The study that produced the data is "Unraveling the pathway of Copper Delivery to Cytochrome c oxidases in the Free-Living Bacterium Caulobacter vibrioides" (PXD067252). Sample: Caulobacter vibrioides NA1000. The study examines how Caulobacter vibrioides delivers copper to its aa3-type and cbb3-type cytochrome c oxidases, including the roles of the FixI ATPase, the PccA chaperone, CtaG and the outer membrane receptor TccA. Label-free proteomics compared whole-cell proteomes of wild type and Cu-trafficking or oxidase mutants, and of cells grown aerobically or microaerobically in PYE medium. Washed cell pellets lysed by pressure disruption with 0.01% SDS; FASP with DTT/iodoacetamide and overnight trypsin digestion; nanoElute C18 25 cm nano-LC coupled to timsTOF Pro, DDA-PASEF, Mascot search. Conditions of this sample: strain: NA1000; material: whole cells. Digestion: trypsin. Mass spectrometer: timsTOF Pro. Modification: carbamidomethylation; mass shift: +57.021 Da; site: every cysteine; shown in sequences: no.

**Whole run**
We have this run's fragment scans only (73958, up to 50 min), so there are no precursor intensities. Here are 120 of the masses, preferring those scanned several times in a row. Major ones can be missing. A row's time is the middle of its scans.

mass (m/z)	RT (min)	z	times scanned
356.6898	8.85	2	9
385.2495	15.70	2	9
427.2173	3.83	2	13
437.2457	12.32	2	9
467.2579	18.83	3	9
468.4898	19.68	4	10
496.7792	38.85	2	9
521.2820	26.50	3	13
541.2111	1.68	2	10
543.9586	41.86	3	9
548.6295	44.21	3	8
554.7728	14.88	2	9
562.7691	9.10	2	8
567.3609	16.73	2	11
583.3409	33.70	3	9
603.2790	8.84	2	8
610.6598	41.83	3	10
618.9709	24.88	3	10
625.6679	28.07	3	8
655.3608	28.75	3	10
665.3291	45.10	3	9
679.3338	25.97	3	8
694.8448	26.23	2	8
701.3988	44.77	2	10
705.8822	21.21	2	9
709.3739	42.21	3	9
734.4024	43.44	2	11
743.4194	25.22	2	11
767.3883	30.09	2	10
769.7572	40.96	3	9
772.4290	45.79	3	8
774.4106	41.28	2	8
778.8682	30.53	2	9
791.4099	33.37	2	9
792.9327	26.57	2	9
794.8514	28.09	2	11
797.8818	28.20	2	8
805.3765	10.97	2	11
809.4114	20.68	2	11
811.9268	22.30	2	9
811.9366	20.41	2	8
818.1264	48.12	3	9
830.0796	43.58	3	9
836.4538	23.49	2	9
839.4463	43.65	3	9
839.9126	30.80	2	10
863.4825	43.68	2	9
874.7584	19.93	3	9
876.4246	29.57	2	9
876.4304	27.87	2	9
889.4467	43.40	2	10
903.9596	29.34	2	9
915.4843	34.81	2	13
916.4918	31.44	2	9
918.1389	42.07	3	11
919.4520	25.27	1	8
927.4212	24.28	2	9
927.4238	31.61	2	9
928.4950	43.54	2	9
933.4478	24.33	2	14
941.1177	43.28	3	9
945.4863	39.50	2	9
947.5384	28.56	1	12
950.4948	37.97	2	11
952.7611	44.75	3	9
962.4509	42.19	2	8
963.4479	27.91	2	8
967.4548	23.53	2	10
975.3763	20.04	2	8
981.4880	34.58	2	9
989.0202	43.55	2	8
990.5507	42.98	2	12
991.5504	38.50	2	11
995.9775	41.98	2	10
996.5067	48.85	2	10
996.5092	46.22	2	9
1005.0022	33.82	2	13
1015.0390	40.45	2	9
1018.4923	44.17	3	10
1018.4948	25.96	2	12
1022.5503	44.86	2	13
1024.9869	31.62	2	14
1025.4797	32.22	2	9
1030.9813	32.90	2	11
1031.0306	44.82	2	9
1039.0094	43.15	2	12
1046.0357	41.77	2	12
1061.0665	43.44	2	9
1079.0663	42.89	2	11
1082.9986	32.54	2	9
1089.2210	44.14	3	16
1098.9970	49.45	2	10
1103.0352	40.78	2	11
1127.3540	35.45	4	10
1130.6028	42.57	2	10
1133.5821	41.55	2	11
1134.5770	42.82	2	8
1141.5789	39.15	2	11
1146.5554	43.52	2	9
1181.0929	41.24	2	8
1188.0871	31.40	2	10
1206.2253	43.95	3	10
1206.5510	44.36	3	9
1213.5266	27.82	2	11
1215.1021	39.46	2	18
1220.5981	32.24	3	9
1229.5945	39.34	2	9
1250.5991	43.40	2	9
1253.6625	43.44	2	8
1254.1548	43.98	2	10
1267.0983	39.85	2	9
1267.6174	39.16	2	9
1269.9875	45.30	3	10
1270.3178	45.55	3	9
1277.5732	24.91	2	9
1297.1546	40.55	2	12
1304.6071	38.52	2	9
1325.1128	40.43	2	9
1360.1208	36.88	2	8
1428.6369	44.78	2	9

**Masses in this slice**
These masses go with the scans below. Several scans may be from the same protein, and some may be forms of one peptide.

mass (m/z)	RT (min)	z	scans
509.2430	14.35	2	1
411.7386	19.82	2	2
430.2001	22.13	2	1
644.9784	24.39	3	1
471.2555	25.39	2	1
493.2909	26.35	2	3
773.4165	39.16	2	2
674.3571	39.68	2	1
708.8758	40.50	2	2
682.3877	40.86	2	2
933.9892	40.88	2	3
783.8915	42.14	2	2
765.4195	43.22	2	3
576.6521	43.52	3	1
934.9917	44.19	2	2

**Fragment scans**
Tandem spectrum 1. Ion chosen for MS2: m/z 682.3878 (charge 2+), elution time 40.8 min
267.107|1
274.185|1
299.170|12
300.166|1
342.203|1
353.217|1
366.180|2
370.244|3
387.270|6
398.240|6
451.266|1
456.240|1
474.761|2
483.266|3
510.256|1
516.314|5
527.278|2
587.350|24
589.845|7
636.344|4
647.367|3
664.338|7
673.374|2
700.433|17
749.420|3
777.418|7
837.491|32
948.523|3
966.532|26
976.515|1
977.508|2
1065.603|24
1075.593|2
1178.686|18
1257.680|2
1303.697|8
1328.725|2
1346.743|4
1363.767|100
Annotation:
  274.185 y_2 +VR
  387.270 y_3 +L
  516.314 y_4 +E
  587.350 y_5 +A
  700.433 y_6 +I
  837.491 y_7 +H
  966.532 y_8 +E
  1065.603 y_9 +V
  1178.686 y_10 +L
  589.845 y_10(2+)
  299.170 b_3 +ANL
  398.240 b_4 +V
  527.278 b_5 +E
  664.338 b_6 +H
  777.418 b_7 +I
  977.508 b_9 +AE
  370.244 y_3-NH3
  342.203 y_6-NH3(2+)
  948.523 y_8-H2O
  474.761 y_8-H2O(2+)
  510.256 b_5-NH3
  636.344 a_6
  673.374 precursor-H2O(2+)
  1363.767 precursor
  267.107 internal EH
  456.240 internal NLVE
Putative IDs: {"ANLVEHIAELVR": "very high"}
Source protein: DNA gyrase subunit A (gyrA, A0A0H3C8L4)

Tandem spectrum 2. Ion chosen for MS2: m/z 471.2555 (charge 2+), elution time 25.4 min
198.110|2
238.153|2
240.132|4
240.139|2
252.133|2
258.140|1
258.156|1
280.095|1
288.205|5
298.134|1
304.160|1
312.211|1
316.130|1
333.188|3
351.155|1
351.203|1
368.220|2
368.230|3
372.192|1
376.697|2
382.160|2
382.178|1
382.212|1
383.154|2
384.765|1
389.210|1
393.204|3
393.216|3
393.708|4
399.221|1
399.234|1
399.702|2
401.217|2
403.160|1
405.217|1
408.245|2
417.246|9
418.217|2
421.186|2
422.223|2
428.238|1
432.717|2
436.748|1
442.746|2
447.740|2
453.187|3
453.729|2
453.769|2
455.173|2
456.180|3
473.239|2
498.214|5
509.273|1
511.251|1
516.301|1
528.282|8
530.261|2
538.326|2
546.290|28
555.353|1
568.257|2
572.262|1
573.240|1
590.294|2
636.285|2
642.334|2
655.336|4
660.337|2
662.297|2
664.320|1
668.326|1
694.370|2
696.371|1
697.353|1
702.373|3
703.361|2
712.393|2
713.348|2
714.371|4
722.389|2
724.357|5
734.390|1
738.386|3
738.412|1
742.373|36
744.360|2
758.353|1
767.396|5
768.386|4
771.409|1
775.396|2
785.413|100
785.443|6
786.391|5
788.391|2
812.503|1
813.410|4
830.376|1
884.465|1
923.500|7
Annotation:
  288.205 y_2 +LR
  417.246 y_3 +E
  546.290 y_4 +E
  714.371 y_6 +S[-18.0106]V
  785.413 y_7 +A
  393.216 y_7(2+)
  442.746 y_8(2+) +V
  767.396 b_8
  399.234 y_3-H2O
  528.282 y_4-H2O
  696.371 y_6-H2O
  697.353 y_6-NH3
  768.386 y_7-NH3
Putative IDs: {"GVAS[-18.0106]VEELR": "high"}
Source protein: DNA gyrase subunit A (gyrA, A0A0H3C8L4)

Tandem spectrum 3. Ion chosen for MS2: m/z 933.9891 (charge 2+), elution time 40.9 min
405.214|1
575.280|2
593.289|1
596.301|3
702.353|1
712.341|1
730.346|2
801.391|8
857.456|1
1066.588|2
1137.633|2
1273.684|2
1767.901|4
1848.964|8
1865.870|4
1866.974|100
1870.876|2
Annotation:
  596.301 y_6
  1066.588 y_10
  1137.633 y_11 +A
  1767.901 y_17
  405.214 b_4
  593.289 b_6 +ST
  730.346 b_7 +H
  801.391 b_8 +A
  575.280 b_6-H2O
  712.341 b_7-H2O
  702.353 a_7
  1866.974 precursor
Putative IDs: {"VFSASTHAPLLFFTSGGK": "high"}
Source protein: DNA gyrase subunit A (gyrA, A0A0H3C8L4)

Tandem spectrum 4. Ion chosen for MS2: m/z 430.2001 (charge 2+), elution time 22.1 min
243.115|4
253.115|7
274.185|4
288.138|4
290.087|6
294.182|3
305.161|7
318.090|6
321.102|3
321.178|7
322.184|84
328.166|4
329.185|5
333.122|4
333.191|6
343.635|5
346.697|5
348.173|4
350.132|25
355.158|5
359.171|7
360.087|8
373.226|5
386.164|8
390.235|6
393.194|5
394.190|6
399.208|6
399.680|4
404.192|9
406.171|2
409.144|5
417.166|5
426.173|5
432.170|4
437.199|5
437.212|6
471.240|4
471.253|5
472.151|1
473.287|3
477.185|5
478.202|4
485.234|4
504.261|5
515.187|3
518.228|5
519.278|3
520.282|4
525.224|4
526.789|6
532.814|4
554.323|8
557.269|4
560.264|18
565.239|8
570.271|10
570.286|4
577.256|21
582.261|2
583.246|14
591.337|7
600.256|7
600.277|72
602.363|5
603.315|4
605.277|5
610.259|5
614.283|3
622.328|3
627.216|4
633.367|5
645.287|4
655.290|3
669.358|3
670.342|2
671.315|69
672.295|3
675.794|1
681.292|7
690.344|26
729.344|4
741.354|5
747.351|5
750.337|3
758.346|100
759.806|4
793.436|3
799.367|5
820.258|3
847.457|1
Annotation:
  322.184 y_2 +FR
  437.212 y_3 +D
  600.277 y_4 +Y
  671.315 y_5 +A
  758.346 y_6 +S
  305.161 y_2-NH3
  582.261 y_4-H2O
  583.246 y_4-NH3
  350.132 internal AYD
Putative IDs: {"TSAYDFR": "very high"}
Source protein: DNA gyrase subunit A (gyrA, A0A0H3C8L4)

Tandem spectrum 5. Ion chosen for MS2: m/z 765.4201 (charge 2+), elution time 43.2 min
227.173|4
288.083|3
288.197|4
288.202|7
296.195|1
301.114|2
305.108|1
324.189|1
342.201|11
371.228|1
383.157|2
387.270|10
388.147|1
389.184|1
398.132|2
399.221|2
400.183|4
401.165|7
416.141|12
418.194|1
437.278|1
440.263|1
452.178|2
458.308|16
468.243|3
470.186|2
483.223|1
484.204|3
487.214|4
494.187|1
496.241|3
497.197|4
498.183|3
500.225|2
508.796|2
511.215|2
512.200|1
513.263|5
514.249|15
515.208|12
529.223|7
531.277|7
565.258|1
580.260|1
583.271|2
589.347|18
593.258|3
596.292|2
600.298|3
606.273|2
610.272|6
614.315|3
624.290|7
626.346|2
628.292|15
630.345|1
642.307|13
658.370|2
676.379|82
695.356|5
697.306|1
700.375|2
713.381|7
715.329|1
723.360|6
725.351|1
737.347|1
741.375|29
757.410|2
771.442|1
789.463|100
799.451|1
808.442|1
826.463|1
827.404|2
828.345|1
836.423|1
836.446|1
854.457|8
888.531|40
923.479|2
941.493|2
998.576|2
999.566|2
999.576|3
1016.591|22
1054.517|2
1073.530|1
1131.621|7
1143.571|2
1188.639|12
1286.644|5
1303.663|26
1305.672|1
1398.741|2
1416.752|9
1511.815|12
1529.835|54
Annotation:
  288.202 y_2 +LR
  387.270 y_3 +V
  458.308 y_4 +A
  589.347 y_5 +M
  676.379 y_6 +S
  789.463 y_7 +I
  888.531 y_8 +V
  1016.591 y_9 +Q
  508.796 y_9(2+)
  1131.621 y_10 +D
  1188.639 y_11 +G
  1303.663 y_12 +D
  1416.752 y_13 +L
  227.173 b_2 +LL
  342.201 b_3 +D
  399.221 b_4 +G
  514.249 b_5 +D
  642.307 b_6 +Q
  741.375 b_7 +V
  854.457 b_8 +I
  941.493 b_9 +S
  1143.571 b_11 +MA
  658.370 y_6-H2O
  998.576 y_9-H2O
  999.566 y_9-NH3
  1286.644 y_12-NH3
  1398.741 y_13-H2O
  324.189 b_3-H2O
  496.241 b_5-H2O
  624.290 b_6-H2O
  723.360 b_7-H2O
  836.446 b_8-H2O
  923.479 b_9-H2O
  1054.517 b_10-H2O
  371.228 a_4
  614.315 a_6
  713.381 a_7
  826.463 a_8
  1529.835 precursor
  288.083 internal DGD
  301.114 internal GDQ
  389.184 internal SMAV
  400.183 internal GDQV
  401.165 internal LDGD
  416.141 internal DGDQ
  999.576 y_9-H2O isotope
Putative IDs: {"LLDGDQVISMAVLR": "very high"}
Source protein: DNA gyrase subunit A (gyrA, A0A0H3C8L4)

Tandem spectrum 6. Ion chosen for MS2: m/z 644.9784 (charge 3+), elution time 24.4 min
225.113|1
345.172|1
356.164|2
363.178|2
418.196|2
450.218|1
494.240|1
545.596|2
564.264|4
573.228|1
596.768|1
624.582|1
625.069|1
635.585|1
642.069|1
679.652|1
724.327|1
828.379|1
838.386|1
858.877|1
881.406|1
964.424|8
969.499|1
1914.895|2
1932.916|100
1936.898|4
Annotation:
  363.178 y_3 +GMR
  418.196 y_7(2+)
  964.424 y_8 +E
  969.499 b_9
  345.172 y_3-H2O
  1932.916 precursor
Putative IDs: {"IEGVADIRDESNRDGMR": "low"}
Source protein: DNA gyrase subunit A (gyrA, A0A0H3C8L4), if the peptide is right

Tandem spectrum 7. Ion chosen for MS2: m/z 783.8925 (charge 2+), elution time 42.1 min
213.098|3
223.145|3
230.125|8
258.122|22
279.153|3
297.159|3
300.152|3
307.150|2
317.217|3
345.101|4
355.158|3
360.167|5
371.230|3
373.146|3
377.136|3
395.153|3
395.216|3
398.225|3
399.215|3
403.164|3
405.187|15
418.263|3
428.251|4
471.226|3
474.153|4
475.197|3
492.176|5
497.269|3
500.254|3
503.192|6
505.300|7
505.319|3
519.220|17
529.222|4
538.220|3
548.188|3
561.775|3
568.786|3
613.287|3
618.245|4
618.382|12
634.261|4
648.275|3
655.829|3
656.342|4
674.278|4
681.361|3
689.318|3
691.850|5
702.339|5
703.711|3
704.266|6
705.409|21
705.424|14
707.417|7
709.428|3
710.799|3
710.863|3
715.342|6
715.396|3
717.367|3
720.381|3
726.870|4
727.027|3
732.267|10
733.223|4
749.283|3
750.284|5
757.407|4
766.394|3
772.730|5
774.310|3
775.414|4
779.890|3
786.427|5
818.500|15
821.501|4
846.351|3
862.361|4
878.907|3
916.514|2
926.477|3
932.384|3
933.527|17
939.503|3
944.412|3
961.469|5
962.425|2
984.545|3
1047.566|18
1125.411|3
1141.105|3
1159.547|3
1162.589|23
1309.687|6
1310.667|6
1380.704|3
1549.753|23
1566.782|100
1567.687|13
Annotation:
  317.217 y_3 +LGK
  418.263 y_4 +T
  505.300 y_5 +S
  618.382 y_6 +L
  705.409 y_7 +S
  818.500 y_8 +I
  933.527 y_9 +D
  1047.566 y_10 +N
  1162.589 y_11 +D
  1309.687 y_12 +F
  1380.704 y_13 +A
  258.122 b_2 +WA
  405.187 b_3 +F
  634.261 b_5 +DN
  749.283 b_6 +D
  862.361 b_7 +I
  916.514 y_9-NH3
  732.267 b_6-NH3
  932.384 b_8-NH3
  230.125 a_2
  1566.782 precursor
  345.101 internal DND
Putative IDs: {"WAFDNDISLSTLGK": "very high"}
Source protein: Oxidoreductase (CCNA_01834, A0A0H3C977)

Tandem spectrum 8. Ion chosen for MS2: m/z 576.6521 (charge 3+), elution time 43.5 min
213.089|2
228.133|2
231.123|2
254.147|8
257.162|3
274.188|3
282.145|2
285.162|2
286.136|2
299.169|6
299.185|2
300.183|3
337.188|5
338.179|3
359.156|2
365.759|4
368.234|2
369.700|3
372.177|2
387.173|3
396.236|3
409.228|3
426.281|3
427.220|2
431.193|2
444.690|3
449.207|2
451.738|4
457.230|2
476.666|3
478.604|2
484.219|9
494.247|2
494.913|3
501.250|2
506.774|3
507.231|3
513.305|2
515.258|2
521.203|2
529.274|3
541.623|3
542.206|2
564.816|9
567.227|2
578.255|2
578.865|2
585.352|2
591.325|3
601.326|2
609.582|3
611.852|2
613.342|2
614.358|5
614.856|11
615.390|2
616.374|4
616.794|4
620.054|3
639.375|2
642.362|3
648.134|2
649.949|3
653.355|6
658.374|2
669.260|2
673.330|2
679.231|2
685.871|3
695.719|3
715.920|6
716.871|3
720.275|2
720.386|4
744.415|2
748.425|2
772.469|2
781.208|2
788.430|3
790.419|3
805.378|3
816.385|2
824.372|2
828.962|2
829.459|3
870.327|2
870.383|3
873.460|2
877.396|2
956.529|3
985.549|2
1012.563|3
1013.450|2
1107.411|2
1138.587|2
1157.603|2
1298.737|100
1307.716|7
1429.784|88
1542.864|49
Annotation:
  274.188 y_2 +VR
  615.390 y_5 +LVE
  744.415 y_6 +E
  873.460 y_7 +E
  564.816 y_9(2+) +VR
  614.358 y_10(2+) +V
  1298.737 y_11 +A
  1429.784 y_12 +M
  1542.864 y_13 +I
  828.962 y_14(2+) +N
  299.169 b_3 +ANI
  501.250 b_5 +MA
  257.162 y_2-NH3
  299.185 y_5-H2O(2+)
  506.774 y_8-NH3(2+)
  282.145 b_3-NH3
  484.219 b_5-NH3
  1307.716 b_12-H2O
  228.133 internal NI
  372.177 internal EEL
  426.281 internal AVVR
  829.459 y_14(2+) isotope
Putative IDs: {"ANIMAVVREELVEVR": "very high"}
Source protein: DNA gyrase subunit A (gyrA, A0A0H3C8L4)

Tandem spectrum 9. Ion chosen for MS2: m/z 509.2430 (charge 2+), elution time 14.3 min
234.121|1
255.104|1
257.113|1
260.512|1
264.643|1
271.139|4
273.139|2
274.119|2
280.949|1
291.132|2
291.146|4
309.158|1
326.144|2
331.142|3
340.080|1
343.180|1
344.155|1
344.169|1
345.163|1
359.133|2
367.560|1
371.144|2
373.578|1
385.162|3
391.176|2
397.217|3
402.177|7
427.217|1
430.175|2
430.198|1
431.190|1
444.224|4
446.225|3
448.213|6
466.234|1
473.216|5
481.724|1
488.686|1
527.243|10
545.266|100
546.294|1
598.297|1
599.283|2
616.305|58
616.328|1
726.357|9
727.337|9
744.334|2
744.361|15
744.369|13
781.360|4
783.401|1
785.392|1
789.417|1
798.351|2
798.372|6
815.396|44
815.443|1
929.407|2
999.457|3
Annotation:
  448.213 y_4
  545.266 y_5 +P
  273.139 y_5(2+)
  616.305 y_6 +A
  744.361 y_7 +Q
  815.396 y_8 +A
  274.119 b_3 +AMA
  402.177 b_4 +Q
  473.216 b_5 +A
  344.155 y_3-NH3
  430.198 y_4-H2O
  431.190 y_4-NH3
  598.297 y_6-H2O
  726.357 y_7-H2O
  727.337 y_7-NH3
  798.372 y_8-NH3
  929.407 y_9-NH3
  271.139 internal AQA
  331.142 internal MAQ
Putative IDs: {"AMAQAPSGER": "very high"}
Source protein: Oxidoreductase (CCNA_01834, A0A0H3C977)

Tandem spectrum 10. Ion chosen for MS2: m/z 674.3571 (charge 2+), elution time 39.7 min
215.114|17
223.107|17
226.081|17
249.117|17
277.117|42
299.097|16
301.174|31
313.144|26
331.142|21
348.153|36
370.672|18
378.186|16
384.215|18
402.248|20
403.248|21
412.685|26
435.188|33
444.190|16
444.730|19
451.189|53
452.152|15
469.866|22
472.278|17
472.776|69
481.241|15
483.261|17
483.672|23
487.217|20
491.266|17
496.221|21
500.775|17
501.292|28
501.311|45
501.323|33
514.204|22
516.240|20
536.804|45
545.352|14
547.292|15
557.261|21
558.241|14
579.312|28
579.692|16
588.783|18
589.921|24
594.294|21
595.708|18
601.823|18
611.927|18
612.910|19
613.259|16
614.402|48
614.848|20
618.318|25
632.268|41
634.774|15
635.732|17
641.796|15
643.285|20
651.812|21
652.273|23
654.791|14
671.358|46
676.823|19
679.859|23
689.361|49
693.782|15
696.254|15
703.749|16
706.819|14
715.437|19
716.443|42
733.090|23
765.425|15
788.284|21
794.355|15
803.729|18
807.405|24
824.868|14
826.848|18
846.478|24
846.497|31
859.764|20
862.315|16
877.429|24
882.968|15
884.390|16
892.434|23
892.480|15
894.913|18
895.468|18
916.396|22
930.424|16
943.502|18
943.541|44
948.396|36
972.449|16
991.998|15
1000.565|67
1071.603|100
Annotation:
  402.248 y_4
  501.311 y_5 +V
  614.402 y_6 +L
  715.437 y_7 +T
  846.478 y_8 +M
  943.541 y_9 +P
  472.278 y_9(2+)
  1000.565 y_10 +G
  500.775 y_10(2+)
  1071.603 y_11 +A
  277.117 b_2 +FE
  348.153 b_3 +A
Putative IDs: {"FEAGPMTLVVGAR": "very high"}
Source protein: Oxidoreductase (CCNA_01834, A0A0H3C977)

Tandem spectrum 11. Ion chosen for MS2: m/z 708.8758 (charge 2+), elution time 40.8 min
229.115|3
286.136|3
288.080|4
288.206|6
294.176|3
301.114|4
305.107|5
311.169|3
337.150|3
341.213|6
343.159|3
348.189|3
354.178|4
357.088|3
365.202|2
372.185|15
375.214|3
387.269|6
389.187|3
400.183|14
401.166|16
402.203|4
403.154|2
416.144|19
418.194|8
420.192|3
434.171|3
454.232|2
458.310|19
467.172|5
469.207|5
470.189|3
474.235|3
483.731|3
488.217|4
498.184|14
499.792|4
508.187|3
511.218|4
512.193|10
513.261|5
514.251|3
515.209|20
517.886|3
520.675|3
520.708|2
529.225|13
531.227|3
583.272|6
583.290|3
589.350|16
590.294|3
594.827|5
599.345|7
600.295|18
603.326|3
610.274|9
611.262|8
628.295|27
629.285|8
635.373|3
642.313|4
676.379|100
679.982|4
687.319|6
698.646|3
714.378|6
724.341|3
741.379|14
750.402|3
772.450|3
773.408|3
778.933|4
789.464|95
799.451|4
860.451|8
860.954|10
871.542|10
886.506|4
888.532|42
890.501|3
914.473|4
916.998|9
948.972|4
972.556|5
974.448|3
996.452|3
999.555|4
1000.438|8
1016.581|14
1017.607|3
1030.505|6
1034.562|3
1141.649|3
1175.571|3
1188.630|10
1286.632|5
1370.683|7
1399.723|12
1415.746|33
Against scan 5, the neutral mass is about 113.09 Da lighter. Shared peaks include that scan's y_3, y_4, y_5, y_6, y_7, y_8, y_9 and y_11. Shifted by that mass: that scan's b_3 to 229.115 (b_2 here), b_4 to 286.136 (b_3 here), b_5 to 401.166 (b_4 here), b_6 to 529.225 (b_5 here), b_7 to 628.295 (b_6 here).
Annotation:
  288.206 y_2 +LR
  387.269 y_3 +V
  458.310 y_4 +A
  589.350 y_5 +M
  676.379 y_6 +S
  789.464 y_7 +I
  888.532 y_8 +V
  1016.581 y_9 +Q
  1188.630 y_11 +GD
  594.827 y_11(2+)
  229.115 b_2 +LD
  286.136 b_3 +G
  401.166 b_4 +D
  529.225 b_5 +Q
  628.295 b_6 +V
  741.379 b_7 +I
  1030.505 b_10 +SMA
  772.450 y_7-NH3
  999.555 y_9-NH3
  499.792 y_9-H2O(2+)
  1286.632 y_12-NH3
  511.218 b_5-H2O
  512.193 b_5-NH3
  610.274 b_6-H2O
  611.262 b_6-NH3
  724.341 b_7-NH3
  600.295 a_6
  288.080 internal DGD
  301.114 internal GDQ
  343.159 internal DQV
  389.187 internal SMAV
  400.183 internal GDQV
  416.144 internal DGDQ
Putative IDs: {"LDGDQVISMAVLR": "very high"}
Source protein: DNA gyrase subunit A (gyrA, A0A0H3C8L4)

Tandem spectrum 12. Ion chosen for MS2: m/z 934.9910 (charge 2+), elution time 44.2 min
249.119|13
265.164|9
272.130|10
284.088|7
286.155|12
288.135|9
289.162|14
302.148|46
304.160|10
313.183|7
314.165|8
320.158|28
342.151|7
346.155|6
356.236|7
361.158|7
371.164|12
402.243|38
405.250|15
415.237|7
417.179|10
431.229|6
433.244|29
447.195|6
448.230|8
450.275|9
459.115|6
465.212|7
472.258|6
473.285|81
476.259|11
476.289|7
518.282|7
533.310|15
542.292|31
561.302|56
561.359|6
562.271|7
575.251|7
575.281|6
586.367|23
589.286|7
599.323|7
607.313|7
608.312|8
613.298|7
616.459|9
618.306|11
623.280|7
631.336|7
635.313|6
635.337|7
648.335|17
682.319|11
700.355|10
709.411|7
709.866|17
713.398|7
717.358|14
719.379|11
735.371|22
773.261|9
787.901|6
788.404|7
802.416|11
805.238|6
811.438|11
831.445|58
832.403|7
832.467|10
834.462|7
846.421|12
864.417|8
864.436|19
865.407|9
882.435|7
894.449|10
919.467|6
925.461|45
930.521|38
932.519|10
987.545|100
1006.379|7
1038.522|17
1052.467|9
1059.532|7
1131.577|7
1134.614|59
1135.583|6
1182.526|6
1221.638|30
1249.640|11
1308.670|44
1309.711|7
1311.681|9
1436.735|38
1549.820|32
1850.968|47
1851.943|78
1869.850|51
Annotation:
  289.162 y_2 +NR
  402.243 y_3 +L
  473.285 y_4 +A
  586.367 y_5 +L
  831.445 y_7 +NM
  930.521 y_8 +V
  987.545 y_9 +G
  1134.614 y_10 +F
  1221.638 y_11 +S
  1308.670 y_12 +S
  1436.735 y_13 +Q
  1549.820 y_14 +L
  249.119 b_2 +FT
  320.158 b_3 +A
  433.244 b_4 +L
  561.302 b_5 +Q
  648.335 b_6 +S
  735.371 b_7 +S
  882.435 b_8 +F
  1038.522 b_10 +GV
  272.130 y_2-NH3
  709.866 y_13-H2O(2+)
  802.416 y_15-NH3(2+)
  302.148 b_3-H2O
  415.237 b_4-H2O
  717.358 b_7-H2O
  864.417 b_8-H2O
  865.407 b_8-NH3
  405.250 a_4
  533.310 a_5
Putative IDs: {"FTALQSSFGVNMLALNR": "very high"}
Source protein: DNA gyrase subunit A (gyrA, A0A0H3C8L4)

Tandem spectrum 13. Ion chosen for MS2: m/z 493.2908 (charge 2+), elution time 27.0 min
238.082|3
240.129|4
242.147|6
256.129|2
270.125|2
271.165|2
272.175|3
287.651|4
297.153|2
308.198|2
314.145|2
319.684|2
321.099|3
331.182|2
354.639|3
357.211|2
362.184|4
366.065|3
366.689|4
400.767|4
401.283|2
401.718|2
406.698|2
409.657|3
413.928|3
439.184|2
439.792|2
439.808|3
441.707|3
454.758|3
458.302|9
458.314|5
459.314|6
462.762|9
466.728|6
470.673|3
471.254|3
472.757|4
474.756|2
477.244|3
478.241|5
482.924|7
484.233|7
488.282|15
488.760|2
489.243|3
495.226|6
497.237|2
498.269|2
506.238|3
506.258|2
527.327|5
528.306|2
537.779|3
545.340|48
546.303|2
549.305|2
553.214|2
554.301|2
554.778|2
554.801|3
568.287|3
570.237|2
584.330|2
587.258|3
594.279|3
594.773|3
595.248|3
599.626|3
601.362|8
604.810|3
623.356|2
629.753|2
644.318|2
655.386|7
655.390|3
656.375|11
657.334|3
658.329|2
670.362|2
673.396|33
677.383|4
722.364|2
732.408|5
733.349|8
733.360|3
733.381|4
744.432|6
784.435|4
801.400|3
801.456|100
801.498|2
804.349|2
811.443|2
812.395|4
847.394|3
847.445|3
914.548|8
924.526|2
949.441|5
Annotation:
  401.283 y_3 +LIR
  458.314 y_4 +G
  545.340 y_5 +S
  673.396 y_6 +Q
  744.432 y_7 +A
  801.456 y_8 +G
  914.548 y_9 +L
  242.147 b_3 +ALG
  527.327 y_5-H2O
  528.306 y_5-NH3
  655.390 y_6-H2O
  656.375 y_6-NH3
  784.435 y_8-NH3
Putative IDs: {"ALGAQSGLIR": "very high"}
Source protein: Oxidoreductase (CCNA_01834, A0A0H3C977)

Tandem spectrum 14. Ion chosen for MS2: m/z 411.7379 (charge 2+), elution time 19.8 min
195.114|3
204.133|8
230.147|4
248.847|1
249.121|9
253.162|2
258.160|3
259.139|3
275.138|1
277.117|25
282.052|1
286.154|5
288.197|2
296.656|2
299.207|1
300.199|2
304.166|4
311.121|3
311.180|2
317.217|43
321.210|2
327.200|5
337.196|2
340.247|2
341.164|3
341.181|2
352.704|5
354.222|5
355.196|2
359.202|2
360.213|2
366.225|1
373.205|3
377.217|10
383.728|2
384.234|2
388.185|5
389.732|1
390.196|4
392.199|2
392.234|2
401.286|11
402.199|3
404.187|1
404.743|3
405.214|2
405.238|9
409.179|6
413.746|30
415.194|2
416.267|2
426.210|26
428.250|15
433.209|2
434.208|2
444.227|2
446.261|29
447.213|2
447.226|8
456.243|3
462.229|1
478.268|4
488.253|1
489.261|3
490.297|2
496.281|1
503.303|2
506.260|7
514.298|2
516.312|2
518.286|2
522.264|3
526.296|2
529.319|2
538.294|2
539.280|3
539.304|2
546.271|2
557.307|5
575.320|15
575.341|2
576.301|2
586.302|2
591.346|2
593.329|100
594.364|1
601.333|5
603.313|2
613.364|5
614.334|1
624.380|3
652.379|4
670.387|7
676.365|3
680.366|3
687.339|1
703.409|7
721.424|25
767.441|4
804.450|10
Annotation:
  204.133 y_2 +GK
  317.217 y_3 +L
  446.261 y_4 +E
  593.329 y_5 +F
  721.424 y_6 +K
  230.147 b_2 +TK
  377.217 b_3 +F
  506.260 b_4 +E
  676.365 b_6 +LG
  299.207 y_3-H2O
  428.250 y_4-H2O
  575.320 y_5-H2O
  576.301 y_5-NH3
  703.409 y_6-H2O
  352.704 y_6-NH3(2+)
  488.253 b_4-H2O
  601.333 b_5-H2O
  478.268 a_4
  249.121 internal FE-CO
  277.117 internal FE
  405.214 internal KFE
Putative IDs: {"TKFELGK": "very high"}
Source protein: DNA gyrase subunit A (gyrA, A0A0H3C8L4)

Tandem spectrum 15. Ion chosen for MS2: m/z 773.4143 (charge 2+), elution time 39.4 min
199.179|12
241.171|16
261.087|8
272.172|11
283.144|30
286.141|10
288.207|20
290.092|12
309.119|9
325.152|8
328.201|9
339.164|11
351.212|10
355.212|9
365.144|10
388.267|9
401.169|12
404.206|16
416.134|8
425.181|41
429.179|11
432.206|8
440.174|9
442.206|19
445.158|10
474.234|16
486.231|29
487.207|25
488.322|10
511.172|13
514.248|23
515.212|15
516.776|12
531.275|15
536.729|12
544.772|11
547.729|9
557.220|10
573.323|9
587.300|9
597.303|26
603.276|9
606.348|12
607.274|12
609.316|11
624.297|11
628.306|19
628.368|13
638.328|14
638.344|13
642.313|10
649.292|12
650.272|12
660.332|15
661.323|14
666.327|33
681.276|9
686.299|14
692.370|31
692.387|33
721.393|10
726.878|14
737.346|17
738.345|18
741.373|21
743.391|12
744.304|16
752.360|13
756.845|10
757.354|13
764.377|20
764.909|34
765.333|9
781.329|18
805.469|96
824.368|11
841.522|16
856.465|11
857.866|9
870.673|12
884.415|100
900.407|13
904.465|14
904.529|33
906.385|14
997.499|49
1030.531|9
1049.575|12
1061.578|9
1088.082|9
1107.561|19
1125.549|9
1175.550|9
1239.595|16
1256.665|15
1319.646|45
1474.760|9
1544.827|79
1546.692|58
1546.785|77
Relative to scan 5, the neutral mass is about 15.99 Da heavier. Recurring here: that scan's b_5, b_6, b_7 and y_2. Moved by the same mass: that scan's y_6 to 692.370, y_7 to 805.469, y_8 to 904.529, y_12 to 1319.646.
Annotation:
  288.207 y_2 +LR
  692.370 y_6
  805.469 y_7 +I
  904.529 y_8 +V
  1319.646 y_12
  660.332 y_12(2+)
  514.248 b_5
  642.313 b_6 +Q
  741.373 b_7 +V
  624.297 b_6-H2O
  199.179 a_2
  764.909 precursor-NH3(2+)
Putative IDs: {"LLDGDQVISM[+15.9949]AVLR": "high"}
Source protein: DNA gyrase subunit A (gyrA, A0A0H3C8L4)

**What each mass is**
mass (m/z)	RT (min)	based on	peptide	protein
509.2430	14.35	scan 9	AMAQAPSGER	Oxidoreductase (A0A0H3C977)
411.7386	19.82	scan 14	TKFELGK	gyrA
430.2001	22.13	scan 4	TSAYDFR	gyrA
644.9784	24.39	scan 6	IEGVADIRDESNRDGMR (uncertain)	gyrA, if the peptide is right
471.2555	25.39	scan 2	GVAS[-18.0106]VEELR	gyrA
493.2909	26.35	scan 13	ALGAQSGLIR	Oxidoreductase (A0A0H3C977)
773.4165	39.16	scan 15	LLDGDQVISM[+15.9949]AVLR	gyrA
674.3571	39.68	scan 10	FEAGPMTLVVGAR	Oxidoreductase (A0A0H3C977)
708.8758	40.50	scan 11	LDGDQVISMAVLR	gyrA
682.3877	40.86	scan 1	ANLVEHIAELVR	gyrA
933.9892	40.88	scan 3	VFSASTHAPLLFFTSGGK	gyrA
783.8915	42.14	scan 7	WAFDNDISLSTLGK	Oxidoreductase (A0A0H3C977)
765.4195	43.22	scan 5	LLDGDQVISMAVLR	gyrA
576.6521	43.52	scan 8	ANIMAVVREELVEVR	gyrA
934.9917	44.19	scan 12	FTALQSSFGVNMLALNR	gyrA

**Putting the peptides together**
- Scans 1, 2, 3, 4, 5, 8, 11, 12, 14 and 15: 9 peptides of DNA gyrase subunit A (gyrA, A0A0H3C8L4). These scans cover residues 253-261, 279-290, 331-347, 374-380, 496-510, 581-598, 730-743 and 817-823 of its 919 residues. Scan 6 may belong here too.
- Scans 7, 9, 10 and 13: 4 peptides of Oxidoreductase (CCNA_01834, A0A0H3C977). These scans cover residues 93-102, 159-171, 296-305 and 571-584 of its 840 residues.